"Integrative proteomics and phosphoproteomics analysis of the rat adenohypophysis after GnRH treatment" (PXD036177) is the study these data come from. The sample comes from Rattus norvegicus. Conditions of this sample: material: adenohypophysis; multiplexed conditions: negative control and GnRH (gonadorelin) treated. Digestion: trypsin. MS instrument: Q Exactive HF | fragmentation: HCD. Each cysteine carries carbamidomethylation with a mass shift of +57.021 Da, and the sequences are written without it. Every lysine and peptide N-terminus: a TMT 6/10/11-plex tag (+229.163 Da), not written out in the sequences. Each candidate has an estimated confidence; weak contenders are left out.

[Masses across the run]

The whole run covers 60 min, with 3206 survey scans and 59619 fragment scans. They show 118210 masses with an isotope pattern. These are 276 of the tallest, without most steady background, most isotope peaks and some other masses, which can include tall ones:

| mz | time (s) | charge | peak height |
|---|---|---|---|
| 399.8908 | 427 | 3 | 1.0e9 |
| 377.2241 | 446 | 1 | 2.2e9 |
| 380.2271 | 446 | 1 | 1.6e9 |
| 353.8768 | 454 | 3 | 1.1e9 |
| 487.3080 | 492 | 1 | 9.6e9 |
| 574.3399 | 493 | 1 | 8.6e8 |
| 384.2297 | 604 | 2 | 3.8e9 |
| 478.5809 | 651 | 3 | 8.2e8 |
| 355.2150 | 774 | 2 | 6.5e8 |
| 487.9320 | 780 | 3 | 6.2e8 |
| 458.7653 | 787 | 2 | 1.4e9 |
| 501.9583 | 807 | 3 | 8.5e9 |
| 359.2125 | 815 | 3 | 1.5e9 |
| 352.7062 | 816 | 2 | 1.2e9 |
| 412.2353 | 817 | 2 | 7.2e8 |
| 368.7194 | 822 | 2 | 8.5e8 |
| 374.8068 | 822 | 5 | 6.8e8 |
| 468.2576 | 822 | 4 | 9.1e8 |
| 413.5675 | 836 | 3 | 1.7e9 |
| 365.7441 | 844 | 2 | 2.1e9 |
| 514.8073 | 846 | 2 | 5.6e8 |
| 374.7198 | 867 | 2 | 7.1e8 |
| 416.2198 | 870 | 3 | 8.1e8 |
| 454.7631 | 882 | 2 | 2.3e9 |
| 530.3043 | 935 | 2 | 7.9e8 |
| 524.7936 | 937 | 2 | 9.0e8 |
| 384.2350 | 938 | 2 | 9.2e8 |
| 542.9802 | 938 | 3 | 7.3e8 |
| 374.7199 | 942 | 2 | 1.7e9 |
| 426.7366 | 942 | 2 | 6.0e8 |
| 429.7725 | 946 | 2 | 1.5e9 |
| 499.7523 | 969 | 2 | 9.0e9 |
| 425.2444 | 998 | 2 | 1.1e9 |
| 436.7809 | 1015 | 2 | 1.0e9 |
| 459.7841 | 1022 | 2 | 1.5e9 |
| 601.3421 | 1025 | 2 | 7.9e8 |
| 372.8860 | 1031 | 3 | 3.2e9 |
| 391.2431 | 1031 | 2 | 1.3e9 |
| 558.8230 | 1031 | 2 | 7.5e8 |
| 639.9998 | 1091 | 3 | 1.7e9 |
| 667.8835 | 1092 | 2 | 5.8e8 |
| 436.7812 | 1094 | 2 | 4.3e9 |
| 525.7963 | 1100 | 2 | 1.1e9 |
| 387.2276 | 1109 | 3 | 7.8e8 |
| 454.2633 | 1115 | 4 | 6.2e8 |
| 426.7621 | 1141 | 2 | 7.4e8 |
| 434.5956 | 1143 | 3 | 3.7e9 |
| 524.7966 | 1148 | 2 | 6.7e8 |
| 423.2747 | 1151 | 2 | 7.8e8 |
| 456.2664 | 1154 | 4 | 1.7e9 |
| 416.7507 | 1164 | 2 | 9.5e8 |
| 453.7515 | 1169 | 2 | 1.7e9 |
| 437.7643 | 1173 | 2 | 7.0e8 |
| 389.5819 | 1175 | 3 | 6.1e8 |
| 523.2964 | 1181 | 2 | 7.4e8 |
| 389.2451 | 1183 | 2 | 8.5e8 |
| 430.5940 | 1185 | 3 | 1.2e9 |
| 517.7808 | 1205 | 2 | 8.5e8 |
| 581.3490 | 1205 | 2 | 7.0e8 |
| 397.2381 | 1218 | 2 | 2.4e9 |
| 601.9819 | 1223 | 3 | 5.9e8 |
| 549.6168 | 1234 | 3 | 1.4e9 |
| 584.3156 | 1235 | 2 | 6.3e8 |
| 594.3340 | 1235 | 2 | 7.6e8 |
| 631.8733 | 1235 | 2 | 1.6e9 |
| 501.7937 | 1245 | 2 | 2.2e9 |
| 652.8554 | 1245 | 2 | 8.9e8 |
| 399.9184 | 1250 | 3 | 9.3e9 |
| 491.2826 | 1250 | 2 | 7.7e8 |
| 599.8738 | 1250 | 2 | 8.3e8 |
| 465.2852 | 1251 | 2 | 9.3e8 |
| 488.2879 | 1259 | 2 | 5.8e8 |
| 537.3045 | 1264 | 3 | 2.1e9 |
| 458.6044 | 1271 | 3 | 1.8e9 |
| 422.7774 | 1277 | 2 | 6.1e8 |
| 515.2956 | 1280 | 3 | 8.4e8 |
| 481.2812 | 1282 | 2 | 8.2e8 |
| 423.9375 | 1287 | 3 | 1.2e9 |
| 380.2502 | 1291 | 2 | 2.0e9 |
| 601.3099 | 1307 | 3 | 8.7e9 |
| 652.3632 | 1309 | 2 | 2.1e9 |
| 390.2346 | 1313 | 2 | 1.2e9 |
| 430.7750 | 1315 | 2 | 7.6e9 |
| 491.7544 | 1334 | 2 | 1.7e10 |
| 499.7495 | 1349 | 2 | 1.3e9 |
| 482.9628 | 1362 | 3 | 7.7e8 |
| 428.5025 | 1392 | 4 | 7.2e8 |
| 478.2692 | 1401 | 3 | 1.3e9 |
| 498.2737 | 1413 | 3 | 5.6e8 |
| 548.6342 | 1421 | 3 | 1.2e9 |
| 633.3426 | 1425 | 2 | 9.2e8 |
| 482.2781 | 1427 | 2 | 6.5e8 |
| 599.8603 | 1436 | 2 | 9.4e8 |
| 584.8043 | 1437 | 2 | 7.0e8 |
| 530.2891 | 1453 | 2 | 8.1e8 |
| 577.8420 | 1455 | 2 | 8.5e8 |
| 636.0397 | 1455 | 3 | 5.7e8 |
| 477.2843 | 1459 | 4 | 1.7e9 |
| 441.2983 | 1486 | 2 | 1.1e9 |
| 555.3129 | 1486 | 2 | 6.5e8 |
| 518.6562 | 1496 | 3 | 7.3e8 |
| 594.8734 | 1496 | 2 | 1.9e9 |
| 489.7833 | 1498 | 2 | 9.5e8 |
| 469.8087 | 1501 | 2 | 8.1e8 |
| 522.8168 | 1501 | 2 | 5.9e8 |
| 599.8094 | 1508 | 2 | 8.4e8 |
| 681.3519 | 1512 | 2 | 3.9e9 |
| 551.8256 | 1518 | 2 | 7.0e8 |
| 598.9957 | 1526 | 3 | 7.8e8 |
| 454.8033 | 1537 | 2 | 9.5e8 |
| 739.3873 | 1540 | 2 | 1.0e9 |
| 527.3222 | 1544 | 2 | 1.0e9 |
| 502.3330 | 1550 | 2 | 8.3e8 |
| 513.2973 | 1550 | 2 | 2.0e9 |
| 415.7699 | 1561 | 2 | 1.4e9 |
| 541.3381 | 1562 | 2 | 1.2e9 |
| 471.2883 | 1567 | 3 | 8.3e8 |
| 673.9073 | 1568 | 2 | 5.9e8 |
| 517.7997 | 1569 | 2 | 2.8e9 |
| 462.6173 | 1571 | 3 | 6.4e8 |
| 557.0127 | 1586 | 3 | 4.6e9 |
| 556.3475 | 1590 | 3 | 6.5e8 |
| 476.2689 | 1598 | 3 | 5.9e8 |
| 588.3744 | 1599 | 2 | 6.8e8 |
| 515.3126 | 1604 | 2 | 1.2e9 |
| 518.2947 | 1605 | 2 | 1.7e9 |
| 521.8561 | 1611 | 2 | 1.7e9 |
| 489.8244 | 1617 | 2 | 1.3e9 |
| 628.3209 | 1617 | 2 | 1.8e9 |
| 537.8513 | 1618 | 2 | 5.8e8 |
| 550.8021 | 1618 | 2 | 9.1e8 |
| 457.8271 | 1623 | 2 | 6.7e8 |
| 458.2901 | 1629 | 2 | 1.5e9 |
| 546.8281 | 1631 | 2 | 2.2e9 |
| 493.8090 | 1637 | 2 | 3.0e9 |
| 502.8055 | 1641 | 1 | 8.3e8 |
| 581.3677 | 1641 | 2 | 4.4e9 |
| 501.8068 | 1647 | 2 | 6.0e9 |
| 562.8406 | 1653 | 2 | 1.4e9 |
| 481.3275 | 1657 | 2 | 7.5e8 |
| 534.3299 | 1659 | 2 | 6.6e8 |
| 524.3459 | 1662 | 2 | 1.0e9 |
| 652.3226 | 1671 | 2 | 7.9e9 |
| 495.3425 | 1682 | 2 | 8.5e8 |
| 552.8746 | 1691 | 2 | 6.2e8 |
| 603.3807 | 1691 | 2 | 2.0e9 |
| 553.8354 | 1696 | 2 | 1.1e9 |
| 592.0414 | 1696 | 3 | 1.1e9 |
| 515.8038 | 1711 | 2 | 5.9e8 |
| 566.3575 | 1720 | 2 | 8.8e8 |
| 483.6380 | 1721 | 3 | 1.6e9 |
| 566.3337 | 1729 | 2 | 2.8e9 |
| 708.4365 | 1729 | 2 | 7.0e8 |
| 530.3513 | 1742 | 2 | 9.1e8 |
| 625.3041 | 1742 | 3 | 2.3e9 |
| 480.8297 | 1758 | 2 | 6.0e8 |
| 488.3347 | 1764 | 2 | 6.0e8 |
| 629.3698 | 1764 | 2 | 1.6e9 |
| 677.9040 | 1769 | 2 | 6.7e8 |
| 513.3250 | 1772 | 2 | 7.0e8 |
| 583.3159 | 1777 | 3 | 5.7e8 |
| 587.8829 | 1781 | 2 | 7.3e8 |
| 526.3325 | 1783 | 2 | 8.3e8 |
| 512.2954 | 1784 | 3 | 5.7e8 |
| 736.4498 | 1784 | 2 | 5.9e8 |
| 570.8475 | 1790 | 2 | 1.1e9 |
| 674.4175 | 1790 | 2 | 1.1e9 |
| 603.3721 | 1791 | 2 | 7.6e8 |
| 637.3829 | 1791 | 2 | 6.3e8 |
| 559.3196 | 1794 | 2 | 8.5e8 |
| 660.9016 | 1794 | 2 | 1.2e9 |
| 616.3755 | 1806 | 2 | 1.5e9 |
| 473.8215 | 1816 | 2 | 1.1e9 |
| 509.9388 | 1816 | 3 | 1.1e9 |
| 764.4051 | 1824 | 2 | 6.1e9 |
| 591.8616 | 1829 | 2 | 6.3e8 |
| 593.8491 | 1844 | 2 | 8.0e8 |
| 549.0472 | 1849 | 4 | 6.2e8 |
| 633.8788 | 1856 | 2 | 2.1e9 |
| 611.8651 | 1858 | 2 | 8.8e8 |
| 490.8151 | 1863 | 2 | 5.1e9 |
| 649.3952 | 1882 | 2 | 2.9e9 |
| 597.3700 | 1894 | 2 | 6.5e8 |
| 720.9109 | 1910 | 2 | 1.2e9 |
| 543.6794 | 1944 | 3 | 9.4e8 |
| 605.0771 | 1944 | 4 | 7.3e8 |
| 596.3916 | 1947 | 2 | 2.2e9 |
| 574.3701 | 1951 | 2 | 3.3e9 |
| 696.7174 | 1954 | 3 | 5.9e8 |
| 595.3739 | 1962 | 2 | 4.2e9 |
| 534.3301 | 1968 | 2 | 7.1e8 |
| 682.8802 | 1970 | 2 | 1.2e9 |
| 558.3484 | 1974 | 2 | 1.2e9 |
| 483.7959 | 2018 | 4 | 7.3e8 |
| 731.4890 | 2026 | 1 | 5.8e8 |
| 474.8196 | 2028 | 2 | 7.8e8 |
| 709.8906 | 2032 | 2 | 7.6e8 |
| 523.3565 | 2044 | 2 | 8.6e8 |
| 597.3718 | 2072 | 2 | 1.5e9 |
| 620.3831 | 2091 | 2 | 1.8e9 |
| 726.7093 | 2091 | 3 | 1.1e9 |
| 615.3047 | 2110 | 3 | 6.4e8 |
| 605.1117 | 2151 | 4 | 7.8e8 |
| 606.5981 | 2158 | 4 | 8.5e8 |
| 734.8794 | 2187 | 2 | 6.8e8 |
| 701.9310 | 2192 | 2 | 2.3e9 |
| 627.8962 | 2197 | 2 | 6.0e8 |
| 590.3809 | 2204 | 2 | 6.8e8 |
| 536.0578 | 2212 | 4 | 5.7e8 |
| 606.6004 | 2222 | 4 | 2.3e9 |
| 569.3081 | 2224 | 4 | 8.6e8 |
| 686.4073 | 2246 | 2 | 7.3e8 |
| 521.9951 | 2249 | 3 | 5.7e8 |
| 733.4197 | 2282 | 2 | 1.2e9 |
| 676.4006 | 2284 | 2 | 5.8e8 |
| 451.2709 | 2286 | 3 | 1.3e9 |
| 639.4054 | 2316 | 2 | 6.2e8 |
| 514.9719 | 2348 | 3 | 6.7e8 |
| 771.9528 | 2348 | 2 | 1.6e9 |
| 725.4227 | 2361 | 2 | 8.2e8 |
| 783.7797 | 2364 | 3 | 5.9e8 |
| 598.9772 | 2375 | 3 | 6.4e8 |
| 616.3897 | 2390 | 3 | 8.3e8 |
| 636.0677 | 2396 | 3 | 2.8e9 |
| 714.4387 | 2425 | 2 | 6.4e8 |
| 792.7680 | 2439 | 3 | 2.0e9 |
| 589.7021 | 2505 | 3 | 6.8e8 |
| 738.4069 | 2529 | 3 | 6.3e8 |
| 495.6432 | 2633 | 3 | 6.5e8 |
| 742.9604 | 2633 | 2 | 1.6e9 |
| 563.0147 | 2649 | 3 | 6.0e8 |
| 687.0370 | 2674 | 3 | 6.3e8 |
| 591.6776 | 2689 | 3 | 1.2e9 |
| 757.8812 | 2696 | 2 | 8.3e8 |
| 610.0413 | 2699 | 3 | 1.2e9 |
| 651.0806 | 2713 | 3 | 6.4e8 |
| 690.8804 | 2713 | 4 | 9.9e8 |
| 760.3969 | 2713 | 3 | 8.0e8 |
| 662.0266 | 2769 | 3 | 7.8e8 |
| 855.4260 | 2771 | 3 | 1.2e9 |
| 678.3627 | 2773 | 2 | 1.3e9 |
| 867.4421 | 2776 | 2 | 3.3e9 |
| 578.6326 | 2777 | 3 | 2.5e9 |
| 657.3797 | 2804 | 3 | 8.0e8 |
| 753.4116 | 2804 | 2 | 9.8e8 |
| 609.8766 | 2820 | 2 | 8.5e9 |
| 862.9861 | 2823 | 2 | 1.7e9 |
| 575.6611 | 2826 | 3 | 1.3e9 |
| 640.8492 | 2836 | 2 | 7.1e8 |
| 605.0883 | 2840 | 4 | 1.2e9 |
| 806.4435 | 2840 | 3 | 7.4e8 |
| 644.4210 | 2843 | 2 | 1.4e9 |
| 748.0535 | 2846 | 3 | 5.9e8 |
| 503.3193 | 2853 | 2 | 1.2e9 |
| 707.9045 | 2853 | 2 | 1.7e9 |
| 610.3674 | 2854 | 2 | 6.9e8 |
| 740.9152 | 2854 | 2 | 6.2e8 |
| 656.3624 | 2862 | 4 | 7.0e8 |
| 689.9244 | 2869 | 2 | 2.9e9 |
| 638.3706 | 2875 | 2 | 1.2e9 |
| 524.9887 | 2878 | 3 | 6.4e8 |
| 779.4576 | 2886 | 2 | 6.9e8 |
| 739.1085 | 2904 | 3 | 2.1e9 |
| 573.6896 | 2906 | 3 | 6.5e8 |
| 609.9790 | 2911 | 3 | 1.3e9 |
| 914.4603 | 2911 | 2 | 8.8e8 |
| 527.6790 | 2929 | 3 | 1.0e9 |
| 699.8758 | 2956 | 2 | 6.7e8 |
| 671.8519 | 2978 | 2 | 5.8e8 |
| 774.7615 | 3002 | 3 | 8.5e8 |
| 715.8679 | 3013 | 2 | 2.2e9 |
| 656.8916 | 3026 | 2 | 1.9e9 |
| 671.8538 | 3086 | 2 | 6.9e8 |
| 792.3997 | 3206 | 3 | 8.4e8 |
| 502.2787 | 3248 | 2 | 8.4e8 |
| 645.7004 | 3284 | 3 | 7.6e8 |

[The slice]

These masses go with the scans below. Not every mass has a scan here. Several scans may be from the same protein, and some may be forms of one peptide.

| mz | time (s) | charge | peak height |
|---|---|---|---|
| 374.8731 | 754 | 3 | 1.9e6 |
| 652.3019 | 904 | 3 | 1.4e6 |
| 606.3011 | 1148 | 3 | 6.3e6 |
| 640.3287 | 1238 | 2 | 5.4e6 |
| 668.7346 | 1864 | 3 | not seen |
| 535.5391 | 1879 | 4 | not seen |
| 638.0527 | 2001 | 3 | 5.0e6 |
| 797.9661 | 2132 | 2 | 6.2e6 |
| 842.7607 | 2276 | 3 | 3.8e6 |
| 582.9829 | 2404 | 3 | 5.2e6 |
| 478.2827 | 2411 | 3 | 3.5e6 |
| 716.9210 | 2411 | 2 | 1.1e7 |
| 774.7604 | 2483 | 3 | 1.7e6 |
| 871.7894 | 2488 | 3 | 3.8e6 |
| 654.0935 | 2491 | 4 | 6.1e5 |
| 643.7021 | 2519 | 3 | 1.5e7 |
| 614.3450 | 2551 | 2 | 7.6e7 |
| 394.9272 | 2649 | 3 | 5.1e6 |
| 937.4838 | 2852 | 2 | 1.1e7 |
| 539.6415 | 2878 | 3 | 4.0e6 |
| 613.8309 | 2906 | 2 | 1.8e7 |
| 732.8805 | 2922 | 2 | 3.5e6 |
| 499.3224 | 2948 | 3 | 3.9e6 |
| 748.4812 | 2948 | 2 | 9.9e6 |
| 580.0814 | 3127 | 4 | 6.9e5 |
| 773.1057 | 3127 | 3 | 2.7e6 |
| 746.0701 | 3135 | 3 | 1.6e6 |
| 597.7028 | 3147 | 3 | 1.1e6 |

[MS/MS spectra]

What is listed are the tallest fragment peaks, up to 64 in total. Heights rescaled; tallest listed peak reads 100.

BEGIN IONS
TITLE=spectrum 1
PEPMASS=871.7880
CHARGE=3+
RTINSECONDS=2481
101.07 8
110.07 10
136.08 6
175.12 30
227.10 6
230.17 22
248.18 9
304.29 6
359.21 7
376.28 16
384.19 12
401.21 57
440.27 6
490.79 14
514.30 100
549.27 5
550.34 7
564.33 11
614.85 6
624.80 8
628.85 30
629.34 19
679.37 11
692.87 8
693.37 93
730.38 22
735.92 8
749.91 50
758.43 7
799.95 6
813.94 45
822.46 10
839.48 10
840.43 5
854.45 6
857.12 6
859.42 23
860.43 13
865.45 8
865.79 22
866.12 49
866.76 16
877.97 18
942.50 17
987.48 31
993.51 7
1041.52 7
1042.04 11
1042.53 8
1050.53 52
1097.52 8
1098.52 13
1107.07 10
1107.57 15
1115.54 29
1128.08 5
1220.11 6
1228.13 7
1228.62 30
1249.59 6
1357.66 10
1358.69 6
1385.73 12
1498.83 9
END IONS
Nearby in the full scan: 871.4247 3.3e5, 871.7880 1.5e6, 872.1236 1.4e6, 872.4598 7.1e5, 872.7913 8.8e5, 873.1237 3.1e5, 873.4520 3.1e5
Assignments:
* 514.30 = y4
* 693.37 = b7++
* 401.21 = y3
* 1050.53 = b13++
* 749.91 = b8++
* 866.12 = parent-NH3+++
* 813.94 = b9++
* 987.48 = y8
* 1228.62 = y10
* 175.12 = y1
* 628.85 = b6++
* 1115.54 = y9
* 859.42 = y7
* 865.79 = parent-H2O+++
* 230.17 = whole tag
* 730.38 = y6
* 877.97 = b10++
* 942.50 = b11++
* 1107.57 = b14++ iso1
* 490.79 = b4++
* 1098.52 = y9-NH3
* 384.19 = y3-NH3
* 1385.73 = b7
* 564.33 = b5++
* 1107.07 = b14++
* 1357.66 = y11
* 1498.83 = b8
* 101.07 = imm Q
* 1097.52 = y9-H2O
* 1041.52 = b13-H2O++
* 359.21 = b1
* 440.27 = b3++
* 1220.11 = b16++
* 136.08 = imm Y
* 227.10 = PE internal
* 1128.08 = y16++
* 549.27 = y9-H2O++
Putative peptide: EKYTFEEIQQETDIPER (prob. 99%)
Source protein: Cullin-3 (Cul3, B5DF89)

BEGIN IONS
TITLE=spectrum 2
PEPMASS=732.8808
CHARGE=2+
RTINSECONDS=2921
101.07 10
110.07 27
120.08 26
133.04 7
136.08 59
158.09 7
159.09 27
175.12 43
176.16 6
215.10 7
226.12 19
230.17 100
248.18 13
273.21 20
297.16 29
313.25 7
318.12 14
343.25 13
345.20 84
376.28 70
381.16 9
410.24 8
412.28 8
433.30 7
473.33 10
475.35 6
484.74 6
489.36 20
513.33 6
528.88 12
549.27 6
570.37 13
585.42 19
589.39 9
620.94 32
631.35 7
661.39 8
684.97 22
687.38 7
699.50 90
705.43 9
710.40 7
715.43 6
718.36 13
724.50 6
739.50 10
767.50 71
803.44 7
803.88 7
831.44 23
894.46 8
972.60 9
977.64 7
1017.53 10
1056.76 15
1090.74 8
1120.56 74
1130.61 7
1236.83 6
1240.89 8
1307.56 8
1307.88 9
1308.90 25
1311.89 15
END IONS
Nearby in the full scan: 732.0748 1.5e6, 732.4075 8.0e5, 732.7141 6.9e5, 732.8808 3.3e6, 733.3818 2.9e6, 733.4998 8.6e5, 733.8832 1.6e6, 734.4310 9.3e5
Assignments:
* 230.17 = whole tag
* 345.20 = b1
* 1120.56 = y8
* 175.12 = y1
* 159.09 = imm W
* 120.08 = imm F
* 831.44 = b5
* 318.12 = y2-NH3
* 718.36 = b4
* 1017.53 = b6
* 894.46 = y6
* 133.04 = imm C(cam)
* 1130.61 = b7
* 158.09 = y1-NH3
Putative peptide: DPEFLWLCR (prob. 99%)
Source protein: Type II inositol 1,4,5-trisphosphate 5-phosphatase (Inpp5b, D4A2N2)

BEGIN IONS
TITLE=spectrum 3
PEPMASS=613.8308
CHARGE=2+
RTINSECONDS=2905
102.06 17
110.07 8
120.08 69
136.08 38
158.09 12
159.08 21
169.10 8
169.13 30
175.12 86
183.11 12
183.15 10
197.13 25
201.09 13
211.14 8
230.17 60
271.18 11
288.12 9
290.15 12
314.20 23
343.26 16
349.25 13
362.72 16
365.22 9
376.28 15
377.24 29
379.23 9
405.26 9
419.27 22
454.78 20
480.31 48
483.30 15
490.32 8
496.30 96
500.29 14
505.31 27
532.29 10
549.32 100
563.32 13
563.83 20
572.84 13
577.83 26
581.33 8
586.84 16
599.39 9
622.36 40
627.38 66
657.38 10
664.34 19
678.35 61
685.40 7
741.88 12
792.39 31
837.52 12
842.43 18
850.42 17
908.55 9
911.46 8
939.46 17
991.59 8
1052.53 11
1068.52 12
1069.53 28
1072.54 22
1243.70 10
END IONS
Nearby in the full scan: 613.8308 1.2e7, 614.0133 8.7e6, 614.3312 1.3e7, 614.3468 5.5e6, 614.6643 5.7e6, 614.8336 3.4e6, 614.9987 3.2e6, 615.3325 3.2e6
Assignments:
* 549.32 = y4
* 175.12 = y1
* 120.08 = imm F
* 678.35 = b3
* 230.17 = whole tag
* 792.39 = b4
* 377.24 = b1
* 664.34 = y5
* 939.46 = b5
* 850.42 = y6
* 563.32 = b2
* 349.25 = a1
* 158.09 = y1-NH3
* 271.18 = y2-NH3
* 1052.53 = b6
* 532.29 = y4-NH3
* 911.46 = a5
Putative peptide: FWN(deam)NFLR (prob. 99%)
Source protein: NADH dehydrogenase [ubiquinone] 1 beta subcomplex subunit 6 (Ndufb6, A6IIR1)

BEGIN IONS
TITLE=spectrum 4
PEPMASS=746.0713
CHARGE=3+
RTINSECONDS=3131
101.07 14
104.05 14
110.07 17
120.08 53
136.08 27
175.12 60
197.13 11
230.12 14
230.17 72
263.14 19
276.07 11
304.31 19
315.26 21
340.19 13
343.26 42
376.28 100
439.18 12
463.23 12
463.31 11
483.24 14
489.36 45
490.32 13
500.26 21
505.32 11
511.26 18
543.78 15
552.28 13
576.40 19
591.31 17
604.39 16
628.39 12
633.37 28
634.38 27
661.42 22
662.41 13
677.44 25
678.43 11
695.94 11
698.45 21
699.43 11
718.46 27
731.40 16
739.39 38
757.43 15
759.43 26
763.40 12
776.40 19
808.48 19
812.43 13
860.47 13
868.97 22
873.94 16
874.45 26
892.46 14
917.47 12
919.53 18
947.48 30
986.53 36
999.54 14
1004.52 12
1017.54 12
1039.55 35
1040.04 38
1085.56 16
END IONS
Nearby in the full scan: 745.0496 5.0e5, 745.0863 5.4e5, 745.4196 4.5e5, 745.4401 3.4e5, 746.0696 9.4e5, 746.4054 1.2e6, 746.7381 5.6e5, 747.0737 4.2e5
Assignments:
* 230.17 = whole tag
* 175.12 = y1
* 120.08 = imm F
* 343.26 = b1
* 739.39 = y13++
* 947.48 = y17++
* 759.43 = b5
* 874.45 = y16++ iso1
* 500.26 = y4
* 315.26 = a1
* 873.94 = y16++
* 483.24 = y4-NH3
* 999.54 = y9
* 104.05 = imm M
* 490.32 = b2
* 860.47 = b6
Putative peptide: IFPGDTILETGEVIPPMR, carrying a sodium ion in place of a proton (+21.982 Da) at an undetermined site (prob. 40%) or none of these (prob. 60%)
Source protein: NADH dehydrogenase [ubiquinone] 1 beta subcomplex subunit 6 (Ndufb6, A6IIR1), if the peptide is right

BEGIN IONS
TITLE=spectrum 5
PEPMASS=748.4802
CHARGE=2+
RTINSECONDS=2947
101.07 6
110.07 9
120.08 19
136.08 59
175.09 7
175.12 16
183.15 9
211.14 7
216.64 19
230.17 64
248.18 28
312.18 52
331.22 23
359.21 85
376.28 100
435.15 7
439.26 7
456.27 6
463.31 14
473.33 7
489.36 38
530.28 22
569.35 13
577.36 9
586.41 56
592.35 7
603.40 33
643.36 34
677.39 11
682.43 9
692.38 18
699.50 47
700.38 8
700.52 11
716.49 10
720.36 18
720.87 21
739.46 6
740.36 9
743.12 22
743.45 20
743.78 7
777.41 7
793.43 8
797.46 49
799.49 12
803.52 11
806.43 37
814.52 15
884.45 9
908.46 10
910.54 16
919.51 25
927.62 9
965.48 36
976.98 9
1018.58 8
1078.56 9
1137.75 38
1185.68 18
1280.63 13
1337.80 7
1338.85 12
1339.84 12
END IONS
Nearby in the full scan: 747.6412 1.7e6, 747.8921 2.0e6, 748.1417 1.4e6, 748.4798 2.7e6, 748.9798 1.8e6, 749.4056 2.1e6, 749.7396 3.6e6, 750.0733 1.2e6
Assignments:
* 376.28 = y1
* 359.21 = b1
* 230.17 = whole tag
* 586.41 = y3
* 797.46 = b5
* 699.50 = y4
* 489.36 = y2
* 1137.75 = y8
* 331.22 = a1
* 910.54 = b6
* 814.52 = y5
* 569.35 = b3
* 682.43 = b4
* 439.26 = PILD internal
* 456.27 = b2
* 739.46 = parent-H2O++
Putative peptide: EPILDLPLK (prob. 99%)
Source protein: Type II inositol 1,4,5-trisphosphate 5-phosphatase (Inpp5b, D4A2N2)

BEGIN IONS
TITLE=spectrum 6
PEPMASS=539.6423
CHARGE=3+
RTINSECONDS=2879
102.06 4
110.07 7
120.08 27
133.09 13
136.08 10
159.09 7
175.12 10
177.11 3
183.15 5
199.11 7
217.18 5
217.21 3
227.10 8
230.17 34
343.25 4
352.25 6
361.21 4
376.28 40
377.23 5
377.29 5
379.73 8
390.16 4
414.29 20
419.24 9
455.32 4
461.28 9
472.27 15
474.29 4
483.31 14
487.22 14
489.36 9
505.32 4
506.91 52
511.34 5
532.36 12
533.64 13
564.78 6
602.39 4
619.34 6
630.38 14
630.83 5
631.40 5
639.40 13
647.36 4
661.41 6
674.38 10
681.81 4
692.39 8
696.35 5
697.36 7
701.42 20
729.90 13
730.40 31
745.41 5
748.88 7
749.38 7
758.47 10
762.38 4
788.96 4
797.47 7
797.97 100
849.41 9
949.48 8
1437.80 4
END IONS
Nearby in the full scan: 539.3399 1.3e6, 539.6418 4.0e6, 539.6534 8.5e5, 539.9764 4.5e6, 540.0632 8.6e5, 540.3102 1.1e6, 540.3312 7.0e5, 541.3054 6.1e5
Assignments: none made
Putative peptide: none found
Some peaks fit a peptide that may have been co-isolated: GPVFAPPYEPLPEGVK [z=4] - y1 376.28, b3 483.31, y3 532.36, y4 661.41, b5 701.42, y5 758.47

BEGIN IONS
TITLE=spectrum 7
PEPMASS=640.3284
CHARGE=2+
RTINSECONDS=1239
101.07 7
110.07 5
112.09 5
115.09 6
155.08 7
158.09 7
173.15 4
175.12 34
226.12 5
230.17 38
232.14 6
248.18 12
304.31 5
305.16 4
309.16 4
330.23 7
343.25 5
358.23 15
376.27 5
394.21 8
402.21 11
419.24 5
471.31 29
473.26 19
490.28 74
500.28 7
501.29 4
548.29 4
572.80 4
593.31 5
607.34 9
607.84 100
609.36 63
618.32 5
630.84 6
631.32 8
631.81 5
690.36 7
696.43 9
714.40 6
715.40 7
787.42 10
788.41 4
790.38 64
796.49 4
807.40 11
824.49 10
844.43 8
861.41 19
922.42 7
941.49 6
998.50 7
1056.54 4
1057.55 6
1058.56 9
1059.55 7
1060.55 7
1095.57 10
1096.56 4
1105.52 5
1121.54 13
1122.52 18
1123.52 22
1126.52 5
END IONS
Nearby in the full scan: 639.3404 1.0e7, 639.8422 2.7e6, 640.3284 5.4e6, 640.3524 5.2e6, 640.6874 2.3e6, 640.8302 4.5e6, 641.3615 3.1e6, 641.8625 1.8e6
Assignments:
* 490.28 = y4
* 790.38 = b5
* 230.17 = whole tag
* 175.12 = y1
* 473.26 = b2
* 861.41 = b6
* 358.23 = b1
* 807.40 = y7
* 402.21 = y3-NH3
* 631.32 = parent-H2O++
* 101.07 = imm Q
* 922.42 = y8
* 158.09 = y1-NH3
* 330.23 = a1
* 631.81 = parent-NH3++
* 112.09 = imm R-NH3
* 419.24 = y3
* 305.16 = y2-NH3
Putative peptide: QDTTDAPFR (prob. 99%)
Source protein: Leukocyte elastase inhibitor A (Serpinb1a, Q4G075)

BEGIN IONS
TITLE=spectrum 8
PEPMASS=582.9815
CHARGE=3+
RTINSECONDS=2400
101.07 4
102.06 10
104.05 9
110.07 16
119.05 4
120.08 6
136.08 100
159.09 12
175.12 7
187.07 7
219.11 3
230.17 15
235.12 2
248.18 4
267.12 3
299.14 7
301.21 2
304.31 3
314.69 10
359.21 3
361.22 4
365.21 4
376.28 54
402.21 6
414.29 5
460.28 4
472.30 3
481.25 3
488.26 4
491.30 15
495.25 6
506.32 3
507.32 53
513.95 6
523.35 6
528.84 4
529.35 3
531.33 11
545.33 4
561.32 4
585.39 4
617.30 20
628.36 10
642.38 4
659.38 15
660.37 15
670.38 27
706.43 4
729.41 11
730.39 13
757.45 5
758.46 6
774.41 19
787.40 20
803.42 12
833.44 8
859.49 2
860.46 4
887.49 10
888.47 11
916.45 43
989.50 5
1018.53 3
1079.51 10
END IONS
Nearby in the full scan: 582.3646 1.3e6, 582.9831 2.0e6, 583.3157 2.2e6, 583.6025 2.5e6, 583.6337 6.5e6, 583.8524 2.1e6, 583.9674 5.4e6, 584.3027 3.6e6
Assignments:
* 376.28 = y1
* 774.41 = b5
* 110.07 = imm H
* 491.30 = y2
* 230.17 = whole tag
* 729.41 = y4
* 628.36 = y3
* 314.69 = y3++
* 887.49 = b6
* 104.05 = imm M
* 414.29 = b2
* 545.33 = b3
* 860.46 = y5
* 365.21 = y4++
* 1018.53 = b7
* 301.21 = b1
Putative peptide: AIMDNLMTHDK (prob. 99%)
Source protein: DOP1 leucine zipper like protein A (Dop1a, D4A0Y2)
Looks chimeric with: EEELGEYYMK [z=3] - b2 488.26, y2 507.32, b3 617.30, y3 670.38, b4 730.39, b5 787.40, y4 833.44, b6 916.45, b7 1079.51

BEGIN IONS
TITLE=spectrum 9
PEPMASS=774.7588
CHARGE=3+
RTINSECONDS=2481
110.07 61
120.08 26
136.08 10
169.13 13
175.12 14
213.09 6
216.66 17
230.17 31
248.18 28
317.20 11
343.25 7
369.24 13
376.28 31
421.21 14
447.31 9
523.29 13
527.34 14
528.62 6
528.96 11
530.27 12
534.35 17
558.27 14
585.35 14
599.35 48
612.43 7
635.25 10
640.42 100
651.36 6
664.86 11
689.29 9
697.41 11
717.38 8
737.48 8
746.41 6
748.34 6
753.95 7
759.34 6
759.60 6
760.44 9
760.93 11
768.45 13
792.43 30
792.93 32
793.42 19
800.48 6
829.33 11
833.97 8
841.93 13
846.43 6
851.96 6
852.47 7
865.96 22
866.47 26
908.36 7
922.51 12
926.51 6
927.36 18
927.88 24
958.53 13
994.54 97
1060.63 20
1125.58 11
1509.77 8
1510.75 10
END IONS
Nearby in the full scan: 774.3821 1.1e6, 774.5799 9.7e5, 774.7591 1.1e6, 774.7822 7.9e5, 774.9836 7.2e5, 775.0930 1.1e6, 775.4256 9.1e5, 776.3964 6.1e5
Assignments:
* 640.42 = b4
* 994.54 = y7
* 110.07 = imm H
* 599.35 = b9++
* 376.28 = y1
* 230.17 = whole tag
* 1060.63 = b8
* 534.35 = y3
* 421.21 = PPPE internal
* 527.34 = b3
* 558.27 = PPPEH internal
* 841.93 = y13++
* 768.45 = y5
* 317.20 = b1
* 697.41 = y4
* 1125.58 = y8
* 664.86 = b10++
* 136.08 = imm Y
* 447.31 = y2
* 737.48 = b5
* 612.43 = a4
Putative peptide: SPLLPPPEHMPEAYSAK (prob. 99%)
Source protein: Dihydropyrimidine dehydrogenase [NADP(+)] (Dpyd, O89000)

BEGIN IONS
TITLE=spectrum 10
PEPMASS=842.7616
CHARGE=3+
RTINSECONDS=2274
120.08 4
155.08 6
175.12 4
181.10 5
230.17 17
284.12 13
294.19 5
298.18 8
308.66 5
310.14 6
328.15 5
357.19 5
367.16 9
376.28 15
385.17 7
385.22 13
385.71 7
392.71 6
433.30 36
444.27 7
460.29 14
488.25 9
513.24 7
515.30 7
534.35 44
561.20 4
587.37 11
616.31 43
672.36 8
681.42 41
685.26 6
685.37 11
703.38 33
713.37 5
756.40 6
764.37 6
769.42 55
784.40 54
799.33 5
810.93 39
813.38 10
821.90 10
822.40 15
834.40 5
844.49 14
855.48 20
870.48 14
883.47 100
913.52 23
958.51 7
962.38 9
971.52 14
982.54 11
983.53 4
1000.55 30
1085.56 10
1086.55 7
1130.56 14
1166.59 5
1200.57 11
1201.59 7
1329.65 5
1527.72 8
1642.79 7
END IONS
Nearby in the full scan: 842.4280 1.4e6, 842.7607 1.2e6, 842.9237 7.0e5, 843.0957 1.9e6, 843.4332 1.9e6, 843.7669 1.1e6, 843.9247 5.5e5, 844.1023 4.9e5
Assignments:
* 883.47 = b6
* 784.40 = b5
* 534.35 = y3
* 616.31 = b3
* 681.42 = y4
* 433.30 = y2
* 855.48 = a6
* 230.17 = whole tag
* 376.28 = y1
* 822.40 = y13++ iso1
* 844.49 = y5
* 1130.56 = y8
* 284.12 = PGE internal
* 685.37 = a4
* 821.90 = y13++
* 813.38 = y13-NH3++
* 488.25 = b2
* 1527.72 = y12-H2O
* 1642.79 = y13
* 385.17 = PGET internal
* 958.51 = y6
* 155.08 = PG internal
* 764.37 = y12-H2O++
* 713.37 = b4
* 1166.59 = b9
* 120.08 = imm F
Putative peptide: EEQPAVPGETQGDNYFTGK with an M+1 precursor (prob. 99%)
Source protein: WD repeat-containing protein 3 (Wdr3, A6K3F8)

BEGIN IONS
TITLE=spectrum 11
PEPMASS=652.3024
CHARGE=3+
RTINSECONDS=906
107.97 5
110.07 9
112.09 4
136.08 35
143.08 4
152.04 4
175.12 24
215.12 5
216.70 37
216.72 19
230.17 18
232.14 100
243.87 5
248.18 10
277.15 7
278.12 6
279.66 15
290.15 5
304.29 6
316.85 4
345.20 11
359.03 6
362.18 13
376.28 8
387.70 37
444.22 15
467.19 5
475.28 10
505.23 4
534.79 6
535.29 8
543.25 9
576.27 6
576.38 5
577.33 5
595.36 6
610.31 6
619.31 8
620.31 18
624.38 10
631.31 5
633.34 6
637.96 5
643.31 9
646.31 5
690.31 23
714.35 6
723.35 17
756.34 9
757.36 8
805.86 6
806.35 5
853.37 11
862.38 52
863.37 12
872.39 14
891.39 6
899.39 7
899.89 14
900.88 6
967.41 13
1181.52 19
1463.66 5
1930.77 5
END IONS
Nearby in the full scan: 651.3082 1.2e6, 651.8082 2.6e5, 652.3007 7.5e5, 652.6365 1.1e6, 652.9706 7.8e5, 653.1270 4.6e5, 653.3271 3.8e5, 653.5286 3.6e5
Assignments:
* 232.14 = y2
* 862.38 = b14++
* 387.70 = y7++
* 136.08 = imm Y
* 175.12 = y1
* 690.31 = b5
* 1181.52 = b9
* 230.17 = whole tag
* 444.22 = y4
* 872.39 = y8-NH3
* 967.41 = b7
* 345.20 = b1
* 853.37 = b6
* 543.25 = y10-NH3++
* 756.34 = b12++
* 757.36 = y7-NH3
* 278.12 = YN internal
* 805.86 = y15++
* 576.27 = b3
* 215.12 = y2-NH3
* 112.09 = imm R-NH3
* 505.23 = b2
Putative peptide: DCAGGYNVDSSRPN(deam)GR (prob. 99%)
Source protein: Type II inositol 1,4,5-trisphosphate 5-phosphatase (Inpp5b, D4A2N2)

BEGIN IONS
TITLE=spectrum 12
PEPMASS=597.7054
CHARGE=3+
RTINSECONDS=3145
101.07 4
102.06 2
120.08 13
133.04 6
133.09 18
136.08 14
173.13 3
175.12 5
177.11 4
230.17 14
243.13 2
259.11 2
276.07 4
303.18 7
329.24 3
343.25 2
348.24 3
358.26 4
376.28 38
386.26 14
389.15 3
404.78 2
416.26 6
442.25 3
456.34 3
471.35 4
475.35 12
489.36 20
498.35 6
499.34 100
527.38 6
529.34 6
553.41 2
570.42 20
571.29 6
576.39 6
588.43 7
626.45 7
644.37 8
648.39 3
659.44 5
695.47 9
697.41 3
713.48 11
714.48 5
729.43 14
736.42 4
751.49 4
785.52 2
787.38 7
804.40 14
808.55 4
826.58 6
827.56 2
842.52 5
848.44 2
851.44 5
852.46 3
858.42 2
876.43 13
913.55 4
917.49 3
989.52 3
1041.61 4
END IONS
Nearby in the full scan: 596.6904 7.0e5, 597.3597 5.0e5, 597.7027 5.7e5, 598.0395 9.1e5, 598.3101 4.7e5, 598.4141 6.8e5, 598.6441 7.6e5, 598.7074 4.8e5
Assignments:
* 376.28 = y1
* 230.17 = whole tag
* 475.35 = y2
* 713.48 = b5
* 695.47 = b5-H2O
* 626.45 = b4
* 576.39 = y3
* 527.38 = b3
* 133.04 = imm C(cam)
* 851.44 = y5
* 808.55 = b6-H2O
* 736.42 = y4
* 358.26 = y1-H2O
* 389.15 = LDC internal
* 456.34 = b2
* 343.25 = b1
Putative peptide: LLAVSLLDCTVK with an M+1 precursor (prob. 99%)
Source protein: WD repeat-containing protein 3 (Wdr3, A6K3F8)

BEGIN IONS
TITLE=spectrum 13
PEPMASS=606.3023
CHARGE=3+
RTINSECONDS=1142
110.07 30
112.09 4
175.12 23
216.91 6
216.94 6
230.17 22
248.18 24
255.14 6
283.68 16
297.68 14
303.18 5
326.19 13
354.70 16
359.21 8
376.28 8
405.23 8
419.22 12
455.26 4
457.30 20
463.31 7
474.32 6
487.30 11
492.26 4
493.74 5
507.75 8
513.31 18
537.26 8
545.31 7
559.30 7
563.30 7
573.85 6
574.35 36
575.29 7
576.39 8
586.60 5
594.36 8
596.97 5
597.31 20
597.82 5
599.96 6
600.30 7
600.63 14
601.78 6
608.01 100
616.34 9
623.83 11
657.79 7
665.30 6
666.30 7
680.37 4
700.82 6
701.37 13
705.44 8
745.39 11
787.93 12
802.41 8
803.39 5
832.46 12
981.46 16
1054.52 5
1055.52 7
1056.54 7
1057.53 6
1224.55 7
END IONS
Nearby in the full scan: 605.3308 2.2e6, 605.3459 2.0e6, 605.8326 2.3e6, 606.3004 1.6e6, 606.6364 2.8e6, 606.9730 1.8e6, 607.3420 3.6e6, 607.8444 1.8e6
Assignments:
* 175.12 = y1
* 230.17 = whole tag
* 513.31 = y4
* 600.63 = parent-NH3+++
* 359.21 = b1
* 600.30 = parent-H2O+++
* 1057.53 = b7
* 493.74 = b6++
* 303.18 = y2
* 112.09 = imm R-NH3
Putative peptide: ENDQNRACSPLQR (prob. 65%) or none of these (prob. 35%)
Source protein: Dihydropyrimidine dehydrogenase [NADP(+)] (Dpyd, O89000), if the peptide is right

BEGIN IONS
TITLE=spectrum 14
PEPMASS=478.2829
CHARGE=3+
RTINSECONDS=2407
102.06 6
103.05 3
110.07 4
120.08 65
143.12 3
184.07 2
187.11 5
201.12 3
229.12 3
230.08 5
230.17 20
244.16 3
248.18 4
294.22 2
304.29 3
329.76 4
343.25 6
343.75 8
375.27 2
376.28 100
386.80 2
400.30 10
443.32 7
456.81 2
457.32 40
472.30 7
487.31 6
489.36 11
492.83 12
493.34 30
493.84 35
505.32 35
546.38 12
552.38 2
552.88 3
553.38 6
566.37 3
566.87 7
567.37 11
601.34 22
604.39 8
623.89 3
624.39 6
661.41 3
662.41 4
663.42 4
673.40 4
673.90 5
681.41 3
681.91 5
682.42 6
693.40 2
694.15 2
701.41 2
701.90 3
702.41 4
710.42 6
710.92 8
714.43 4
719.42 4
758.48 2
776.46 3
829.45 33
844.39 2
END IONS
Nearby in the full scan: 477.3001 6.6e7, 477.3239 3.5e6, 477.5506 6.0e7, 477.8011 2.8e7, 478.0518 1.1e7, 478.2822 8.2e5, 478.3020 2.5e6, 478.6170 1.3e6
Assignments:
* 376.28 = y1
* 505.32 = y2
* 829.45 = b5
* 601.34 = b3
* 230.17 = whole tag
* 604.39 = y3
* 472.30 = b2
* 343.25 = b1
* 487.31 = y2-H2O
* 102.06 = imm E
* 719.42 = y4
* 714.43 = b4
* 244.16 = y2-H2O++
* 701.41 = y4-H2O
Putative peptide: IEELDVEK (prob. 99%)
Source protein: Type II inositol 1,4,5-trisphosphate 5-phosphatase (Inpp5b, D4A2N2)

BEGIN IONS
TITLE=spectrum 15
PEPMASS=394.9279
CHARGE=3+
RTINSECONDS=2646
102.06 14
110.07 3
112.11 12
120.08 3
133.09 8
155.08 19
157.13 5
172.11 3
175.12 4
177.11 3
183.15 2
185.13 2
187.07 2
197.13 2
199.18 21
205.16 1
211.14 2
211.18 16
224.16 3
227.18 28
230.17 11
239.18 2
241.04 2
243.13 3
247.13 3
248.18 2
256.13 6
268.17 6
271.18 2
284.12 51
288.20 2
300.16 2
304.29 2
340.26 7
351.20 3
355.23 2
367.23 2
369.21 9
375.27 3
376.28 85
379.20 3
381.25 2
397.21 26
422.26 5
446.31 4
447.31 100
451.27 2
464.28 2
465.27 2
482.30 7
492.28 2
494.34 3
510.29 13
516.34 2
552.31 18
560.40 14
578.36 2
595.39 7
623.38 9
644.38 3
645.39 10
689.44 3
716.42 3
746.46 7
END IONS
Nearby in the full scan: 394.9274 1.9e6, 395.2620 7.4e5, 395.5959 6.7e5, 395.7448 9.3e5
Assignments:
* 447.31 = y2
* 376.28 = y1
* 560.40 = y3
* 230.17 = whole tag
* 623.38 = b4
* 224.16 = y2++
Putative peptide: QPPAIAK (prob. 55%) or PPQALAK (prob. 10%) or none of these (prob. 35%)
Another sequence also explains some of the peaks.
Source protein: DOP1 leucine zipper like protein A (Dop1a, D4A0Y2), if the peptide is right

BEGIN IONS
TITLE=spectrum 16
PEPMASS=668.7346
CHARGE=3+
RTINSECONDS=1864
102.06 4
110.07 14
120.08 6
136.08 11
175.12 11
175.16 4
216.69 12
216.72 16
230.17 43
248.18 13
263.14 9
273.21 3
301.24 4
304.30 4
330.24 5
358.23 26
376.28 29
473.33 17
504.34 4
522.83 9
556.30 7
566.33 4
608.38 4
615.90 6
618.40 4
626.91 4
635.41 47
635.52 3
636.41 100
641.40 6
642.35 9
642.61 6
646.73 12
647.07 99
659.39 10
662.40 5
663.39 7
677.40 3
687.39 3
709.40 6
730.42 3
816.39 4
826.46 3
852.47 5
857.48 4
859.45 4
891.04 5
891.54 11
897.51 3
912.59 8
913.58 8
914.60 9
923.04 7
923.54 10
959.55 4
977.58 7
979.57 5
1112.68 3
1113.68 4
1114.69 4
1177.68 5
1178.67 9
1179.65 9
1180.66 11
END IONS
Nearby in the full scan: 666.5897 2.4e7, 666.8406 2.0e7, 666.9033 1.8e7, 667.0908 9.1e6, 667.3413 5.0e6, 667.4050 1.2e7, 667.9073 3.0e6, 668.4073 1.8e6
Assignments:
* 647.07 = parent-CH4SO+++
* 230.17 = whole tag
* 376.28 = y1
* 358.23 = y4++
* 473.33 = y2
* 659.39 = a4
* 522.83 = b5++
* 709.40 = b8++
* 662.40 = parent-H2O+++
* 959.55 = y6
* 102.06 = imm E
* 687.39 = b4
Putative peptide: SQLEKPM(ox)EIPK with an M+1 precursor (prob. 55%) or none of these (prob. 45%)
Source protein: Type II inositol 1,4,5-trisphosphate 5-phosphatase (Inpp5b, D4A2N2), if the peptide is right

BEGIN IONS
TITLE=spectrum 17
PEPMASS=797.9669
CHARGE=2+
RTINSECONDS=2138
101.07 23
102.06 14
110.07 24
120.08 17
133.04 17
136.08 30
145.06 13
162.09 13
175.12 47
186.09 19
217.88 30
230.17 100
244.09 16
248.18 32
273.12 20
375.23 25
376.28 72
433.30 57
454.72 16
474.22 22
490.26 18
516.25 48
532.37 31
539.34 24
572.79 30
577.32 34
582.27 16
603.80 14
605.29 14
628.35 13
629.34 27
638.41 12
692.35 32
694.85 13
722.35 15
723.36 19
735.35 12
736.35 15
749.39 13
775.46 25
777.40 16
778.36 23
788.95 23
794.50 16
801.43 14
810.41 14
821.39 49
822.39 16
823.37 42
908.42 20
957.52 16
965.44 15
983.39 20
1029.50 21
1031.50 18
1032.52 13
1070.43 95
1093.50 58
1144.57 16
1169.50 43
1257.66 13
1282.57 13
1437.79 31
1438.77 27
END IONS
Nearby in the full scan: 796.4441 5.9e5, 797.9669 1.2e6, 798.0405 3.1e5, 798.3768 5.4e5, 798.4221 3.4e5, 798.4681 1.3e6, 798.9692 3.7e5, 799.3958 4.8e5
Assignments:
* 230.17 = whole tag
* 376.28 = y1
* 136.08 = imm Y
* 539.34 = y2
* 788.95 = parent-H2O++
* 794.50 = y5
* 957.52 = b8
* 801.43 = b6
* 102.06 = imm E
* 638.41 = y3
Putative peptide: AGNESLGVVYK (prob. 90%)
Source protein: Zinc finger protein 183 (Rnf113a2, A0A8I5ZN54)

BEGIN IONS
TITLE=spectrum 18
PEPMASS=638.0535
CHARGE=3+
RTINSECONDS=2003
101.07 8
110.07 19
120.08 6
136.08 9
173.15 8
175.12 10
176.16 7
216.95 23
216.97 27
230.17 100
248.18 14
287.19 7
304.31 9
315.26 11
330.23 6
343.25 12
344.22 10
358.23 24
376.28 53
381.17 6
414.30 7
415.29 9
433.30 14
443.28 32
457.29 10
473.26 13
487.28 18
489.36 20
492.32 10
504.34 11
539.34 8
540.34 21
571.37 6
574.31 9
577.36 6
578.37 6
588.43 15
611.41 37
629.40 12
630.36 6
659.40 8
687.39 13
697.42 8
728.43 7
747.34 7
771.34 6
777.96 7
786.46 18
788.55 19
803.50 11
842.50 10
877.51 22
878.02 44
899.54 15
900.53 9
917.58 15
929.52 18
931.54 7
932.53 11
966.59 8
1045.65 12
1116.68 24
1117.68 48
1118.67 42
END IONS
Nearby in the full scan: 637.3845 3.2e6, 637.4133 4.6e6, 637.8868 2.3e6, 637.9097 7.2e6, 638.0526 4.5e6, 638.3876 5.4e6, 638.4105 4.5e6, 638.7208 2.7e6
Assignments:
* 230.17 = whole tag
* 376.28 = y1
* 358.23 = b2
* 929.52 = y7
* 433.30 = y2
* 687.39 = y5-NH3
* 504.34 = y3
* 457.29 = b3
* 492.32 = b8++
* 966.59 = b8-NH3
* 101.07 = imm Q
* 287.19 = b1
* 728.43 = y12++
* 777.96 = y13++
* 330.23 = a2
Putative peptide: GAVLGSLRPQEAAGK (prob. 99%)
Source protein: RNA binding motif protein 19 (Rbm19, A0ABK0LLW4)

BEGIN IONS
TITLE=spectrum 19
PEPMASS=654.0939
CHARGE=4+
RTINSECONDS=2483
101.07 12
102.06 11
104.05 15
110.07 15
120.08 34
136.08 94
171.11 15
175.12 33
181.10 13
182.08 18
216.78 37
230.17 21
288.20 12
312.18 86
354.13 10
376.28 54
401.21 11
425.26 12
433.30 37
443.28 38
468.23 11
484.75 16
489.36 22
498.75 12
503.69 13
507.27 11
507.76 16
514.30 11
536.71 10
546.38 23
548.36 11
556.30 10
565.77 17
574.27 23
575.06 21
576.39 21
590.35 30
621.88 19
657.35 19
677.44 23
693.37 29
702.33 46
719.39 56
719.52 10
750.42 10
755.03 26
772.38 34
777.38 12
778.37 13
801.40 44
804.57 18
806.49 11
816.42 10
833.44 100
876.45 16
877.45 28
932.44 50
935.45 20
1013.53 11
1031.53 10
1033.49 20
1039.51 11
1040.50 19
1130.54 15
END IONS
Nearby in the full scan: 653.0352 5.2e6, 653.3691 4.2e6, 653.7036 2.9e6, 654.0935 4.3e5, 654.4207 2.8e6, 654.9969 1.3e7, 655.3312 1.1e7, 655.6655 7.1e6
The same neutral mass as scan 1, in a different charge state and at about the same time. Recurring here: that scan's b7++, y1, y3 and y4.
Assignments:
* 136.08 = imm Y
* 120.08 = imm F
* 175.12 = y1
* 693.37 = b7++
* 230.17 = whole tag
* 101.07 = imm Q
* 102.06 = imm E
* 514.30 = y4
* 401.21 = y3
Putative peptide: EKYTFEEIQQETDIPER (prob. 90%)
Source protein: Cullin-3 (Cul3, B5DF89)
Looks chimeric with: NVFENPTMVQFDHR [z=3] - y2 312.18, b2 443.28, y4 574.27, b3 590.35, y5 702.33, b4 719.39, y6 801.40, b5 833.44, y7 932.44, b7 1031.53, y8 1033.49, y9 1130.54

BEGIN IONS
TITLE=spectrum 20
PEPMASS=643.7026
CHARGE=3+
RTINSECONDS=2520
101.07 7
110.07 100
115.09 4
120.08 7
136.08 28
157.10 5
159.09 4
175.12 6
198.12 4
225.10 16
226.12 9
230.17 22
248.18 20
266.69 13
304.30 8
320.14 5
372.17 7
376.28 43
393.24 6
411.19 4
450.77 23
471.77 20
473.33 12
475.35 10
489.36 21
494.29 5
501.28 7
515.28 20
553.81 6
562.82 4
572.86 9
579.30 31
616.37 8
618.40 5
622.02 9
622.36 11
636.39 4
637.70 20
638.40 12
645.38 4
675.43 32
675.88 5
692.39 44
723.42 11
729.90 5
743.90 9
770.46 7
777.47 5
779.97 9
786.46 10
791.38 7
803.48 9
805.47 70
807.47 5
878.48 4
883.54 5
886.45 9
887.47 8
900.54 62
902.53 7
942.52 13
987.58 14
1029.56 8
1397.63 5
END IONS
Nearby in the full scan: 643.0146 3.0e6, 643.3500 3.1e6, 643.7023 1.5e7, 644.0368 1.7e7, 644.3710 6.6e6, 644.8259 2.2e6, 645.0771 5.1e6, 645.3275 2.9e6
Assignments:
* 110.07 = imm H
* 805.47 = b5
* 900.54 = y6
* 692.39 = b4
* 376.28 = y1
* 675.43 = y4
* 579.30 = b3
* 450.77 = y6++
* 230.17 = whole tag
* 489.36 = y2
* 637.70 = parent-H2O+++
* 471.77 = b6++
* 515.28 = b7++
* 225.10 = HS internal
* 987.58 = y7
* 942.52 = b6
* 786.46 = y5-NH3
* 226.12 = PQ internal
* 803.48 = y5
* 1029.56 = b7
* 120.08 = imm F
* 101.07 = imm Q
* 393.24 = y5-H2O++
* 553.81 = y8-H2O++
* 777.47 = a5
* 618.40 = y3
* 494.29 = y7++
* 198.12 = PQ-CO internal
* 562.82 = y8++
Putative peptide: SFDLIHSPQGELK (prob. 99%)
Source protein: WD repeat-containing protein 3 (Wdr3, A6K3F8)

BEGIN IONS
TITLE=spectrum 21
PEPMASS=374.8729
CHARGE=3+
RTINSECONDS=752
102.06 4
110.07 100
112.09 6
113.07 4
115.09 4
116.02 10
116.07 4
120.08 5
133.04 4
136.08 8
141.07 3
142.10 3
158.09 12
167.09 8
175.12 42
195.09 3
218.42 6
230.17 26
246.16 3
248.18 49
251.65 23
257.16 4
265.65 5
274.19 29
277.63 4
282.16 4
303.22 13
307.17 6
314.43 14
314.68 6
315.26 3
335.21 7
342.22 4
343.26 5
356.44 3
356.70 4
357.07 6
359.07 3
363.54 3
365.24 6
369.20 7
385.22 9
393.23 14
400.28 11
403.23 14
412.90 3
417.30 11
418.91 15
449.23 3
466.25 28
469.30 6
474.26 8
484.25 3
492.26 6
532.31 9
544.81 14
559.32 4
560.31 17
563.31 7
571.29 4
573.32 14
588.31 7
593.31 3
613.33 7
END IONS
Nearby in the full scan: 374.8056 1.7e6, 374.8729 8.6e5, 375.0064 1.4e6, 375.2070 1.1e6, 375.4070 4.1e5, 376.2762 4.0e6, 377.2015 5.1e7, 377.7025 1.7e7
Assignments:
* 110.07 = imm H
* 175.12 = y1
* 466.25 = y4
* 230.17 = whole tag
* 560.31 = b3
* 158.09 = y1-NH3
* 400.28 = b2
* 532.31 = a3
* 369.20 = y3
* 563.31 = y5
* 112.09 = imm R-NH3
* 343.26 = b1
* 133.04 = imm C(cam)
* 282.16 = y5++
* 449.23 = y4-NH3
* 315.26 = a1
Putative peptide: IGCPPGHR (prob. 99%)
Source protein: Gamma-tubulin complex component 6 (Tubgcp6, A6K7J3)

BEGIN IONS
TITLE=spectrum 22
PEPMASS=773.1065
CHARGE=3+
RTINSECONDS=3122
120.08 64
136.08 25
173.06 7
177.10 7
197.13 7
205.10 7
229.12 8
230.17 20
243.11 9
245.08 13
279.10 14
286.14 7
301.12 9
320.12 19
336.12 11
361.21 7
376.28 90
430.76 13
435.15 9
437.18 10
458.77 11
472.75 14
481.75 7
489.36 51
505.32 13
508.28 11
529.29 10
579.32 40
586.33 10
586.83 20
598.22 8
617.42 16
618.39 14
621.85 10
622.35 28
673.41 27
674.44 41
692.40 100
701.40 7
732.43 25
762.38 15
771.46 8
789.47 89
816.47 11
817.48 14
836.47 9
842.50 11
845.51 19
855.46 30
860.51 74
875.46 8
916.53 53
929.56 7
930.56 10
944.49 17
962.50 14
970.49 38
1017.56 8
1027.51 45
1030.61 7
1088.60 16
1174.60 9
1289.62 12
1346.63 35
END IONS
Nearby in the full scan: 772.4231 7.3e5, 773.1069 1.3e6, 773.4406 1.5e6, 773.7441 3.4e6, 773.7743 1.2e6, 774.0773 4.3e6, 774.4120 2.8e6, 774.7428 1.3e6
Assignments:
* 376.28 = y1
* 120.08 = imm F
* 916.53 = y6
* 230.17 = whole tag
* 944.49 = b7-H2O
* 762.38 = b5
* 962.50 = b7
* 505.32 = y2
* 842.50 = y14++
* 458.77 = y6++
* 875.46 = b6
Putative peptide: CPFGALSIVNLPSNLEK (prob. 99%)
Source protein: ATP-binding cassette sub-family E member 1 (Abce1, A6IYH8)

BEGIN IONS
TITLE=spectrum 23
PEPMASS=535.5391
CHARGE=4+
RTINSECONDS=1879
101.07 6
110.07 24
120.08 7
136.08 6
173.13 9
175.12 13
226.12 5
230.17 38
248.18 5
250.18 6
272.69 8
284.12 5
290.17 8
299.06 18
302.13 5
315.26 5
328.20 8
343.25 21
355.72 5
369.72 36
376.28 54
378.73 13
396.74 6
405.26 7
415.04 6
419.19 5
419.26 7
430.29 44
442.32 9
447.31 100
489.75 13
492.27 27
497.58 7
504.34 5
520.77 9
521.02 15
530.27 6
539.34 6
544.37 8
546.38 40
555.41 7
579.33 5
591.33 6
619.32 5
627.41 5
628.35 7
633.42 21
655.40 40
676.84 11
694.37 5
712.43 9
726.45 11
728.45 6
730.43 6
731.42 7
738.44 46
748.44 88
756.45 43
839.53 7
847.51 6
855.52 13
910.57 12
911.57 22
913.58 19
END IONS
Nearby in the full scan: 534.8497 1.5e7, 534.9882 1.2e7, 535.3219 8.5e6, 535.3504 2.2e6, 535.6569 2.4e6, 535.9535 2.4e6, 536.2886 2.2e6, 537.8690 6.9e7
Assignments:
* 447.31 = y2
* 376.28 = y1
* 738.44 = b4-H2O
* 430.29 = y2-NH3
* 756.45 = b4
* 546.38 = y3
* 230.17 = whole tag
* 369.72 = b4-H2O++
* 633.42 = y4
* 378.73 = b4++
* 136.08 = imm Y
* 101.07 = imm Q
* 619.32 = y9-NH3++
Putative peptide: ELQREAEYEESVAK (prob. 50%) or none of these (prob. 50%)
Source protein: WD repeat-containing protein 3 (Wdr3, A6K3F8), if the peptide is right

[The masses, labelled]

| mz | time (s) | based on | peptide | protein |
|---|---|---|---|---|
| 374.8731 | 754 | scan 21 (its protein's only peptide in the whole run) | IGCPPGHR | Tubgcp6 (rests on one peptide) |
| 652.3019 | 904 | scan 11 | DCAGGYNVDSSRPN(deam)GR | Inpp5b |
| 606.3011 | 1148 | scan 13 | ENDQNRACSPLQR (uncertain) | Dpyd, if the peptide is right |
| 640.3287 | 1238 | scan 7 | QDTTDAPFR | Serpinb1a |
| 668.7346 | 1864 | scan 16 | SQLEKPM(ox)EIPK with an M+1 precursor (uncertain) | Inpp5b, if the peptide is right |
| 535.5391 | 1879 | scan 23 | ELQREAEYEESVAK (uncertain) | Wdr3, if the peptide is right |
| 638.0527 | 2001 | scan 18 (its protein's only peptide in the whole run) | GAVLGSLRPQEAAGK | Rbm19 (rests on one peptide) |
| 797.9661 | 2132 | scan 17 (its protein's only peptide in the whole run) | AGNESLGVVYK | Rnf113a2 (rests on one peptide) |
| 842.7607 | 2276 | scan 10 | EEQPAVPGETQGDNYFTGK with an M+1 precursor | Wdr3 |
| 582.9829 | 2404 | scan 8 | AIMDNLMTHDK | Dop1a |
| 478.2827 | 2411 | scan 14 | IEELDVEK | Inpp5b |
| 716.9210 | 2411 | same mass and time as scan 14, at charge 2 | IEELDVEK | Inpp5b |
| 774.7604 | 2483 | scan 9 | SPLLPPPEHMPEAYSAK | Dpyd |
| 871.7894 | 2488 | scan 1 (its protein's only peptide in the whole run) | EKYTFEEIQQETDIPER | Cul3 (rests on one peptide) |
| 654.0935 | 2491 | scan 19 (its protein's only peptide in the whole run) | EKYTFEEIQQETDIPER | Cul3 (rests on one peptide) |
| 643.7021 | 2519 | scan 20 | SFDLIHSPQGELK | Wdr3 |
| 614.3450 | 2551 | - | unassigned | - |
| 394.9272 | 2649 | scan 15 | QPPAIAK (uncertain) | Dop1a, if the peptide is right |
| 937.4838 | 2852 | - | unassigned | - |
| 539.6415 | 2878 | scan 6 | unassigned | - |
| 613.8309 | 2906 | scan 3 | FWN(deam)NFLR | Ndufb6 |
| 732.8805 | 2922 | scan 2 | DPEFLWLCR | Inpp5b |
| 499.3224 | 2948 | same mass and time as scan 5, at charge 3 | EPILDLPLK | Inpp5b |
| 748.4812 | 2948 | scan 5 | EPILDLPLK | Inpp5b |
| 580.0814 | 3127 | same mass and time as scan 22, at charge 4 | CPFGALSIVNLPSNLEK | Abce1 |
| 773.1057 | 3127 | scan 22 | CPFGALSIVNLPSNLEK | Abce1 |
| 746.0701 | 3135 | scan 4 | IFPGDTILETGEVIPPMR and a sodium ion in place of a proton (+21.982 Da), position not fixed by the fragments (only a guess) | Ndufb6, if the peptide is right |
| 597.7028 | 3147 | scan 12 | LLAVSLLDCTVK with an M+1 precursor | Wdr3 |

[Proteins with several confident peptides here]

- Scans 2, 5, 11 and 14: 4 peptides of Type II inositol 1,4,5-trisphosphate 5-phosphatase (Inpp5b, D4A2N2). These scans cover residues 138-146, 255-270, 535-542 and 799-807 of its 996 residues. Scan 16 may belong here too.
- Scans 10, 12 and 20: 3 peptides of WD repeat-containing protein 3 (Wdr3, A6K3F8). These scans cover residues 366-378, 562-573 and 729-747 of its 942 residues. Scan 23 may belong here too.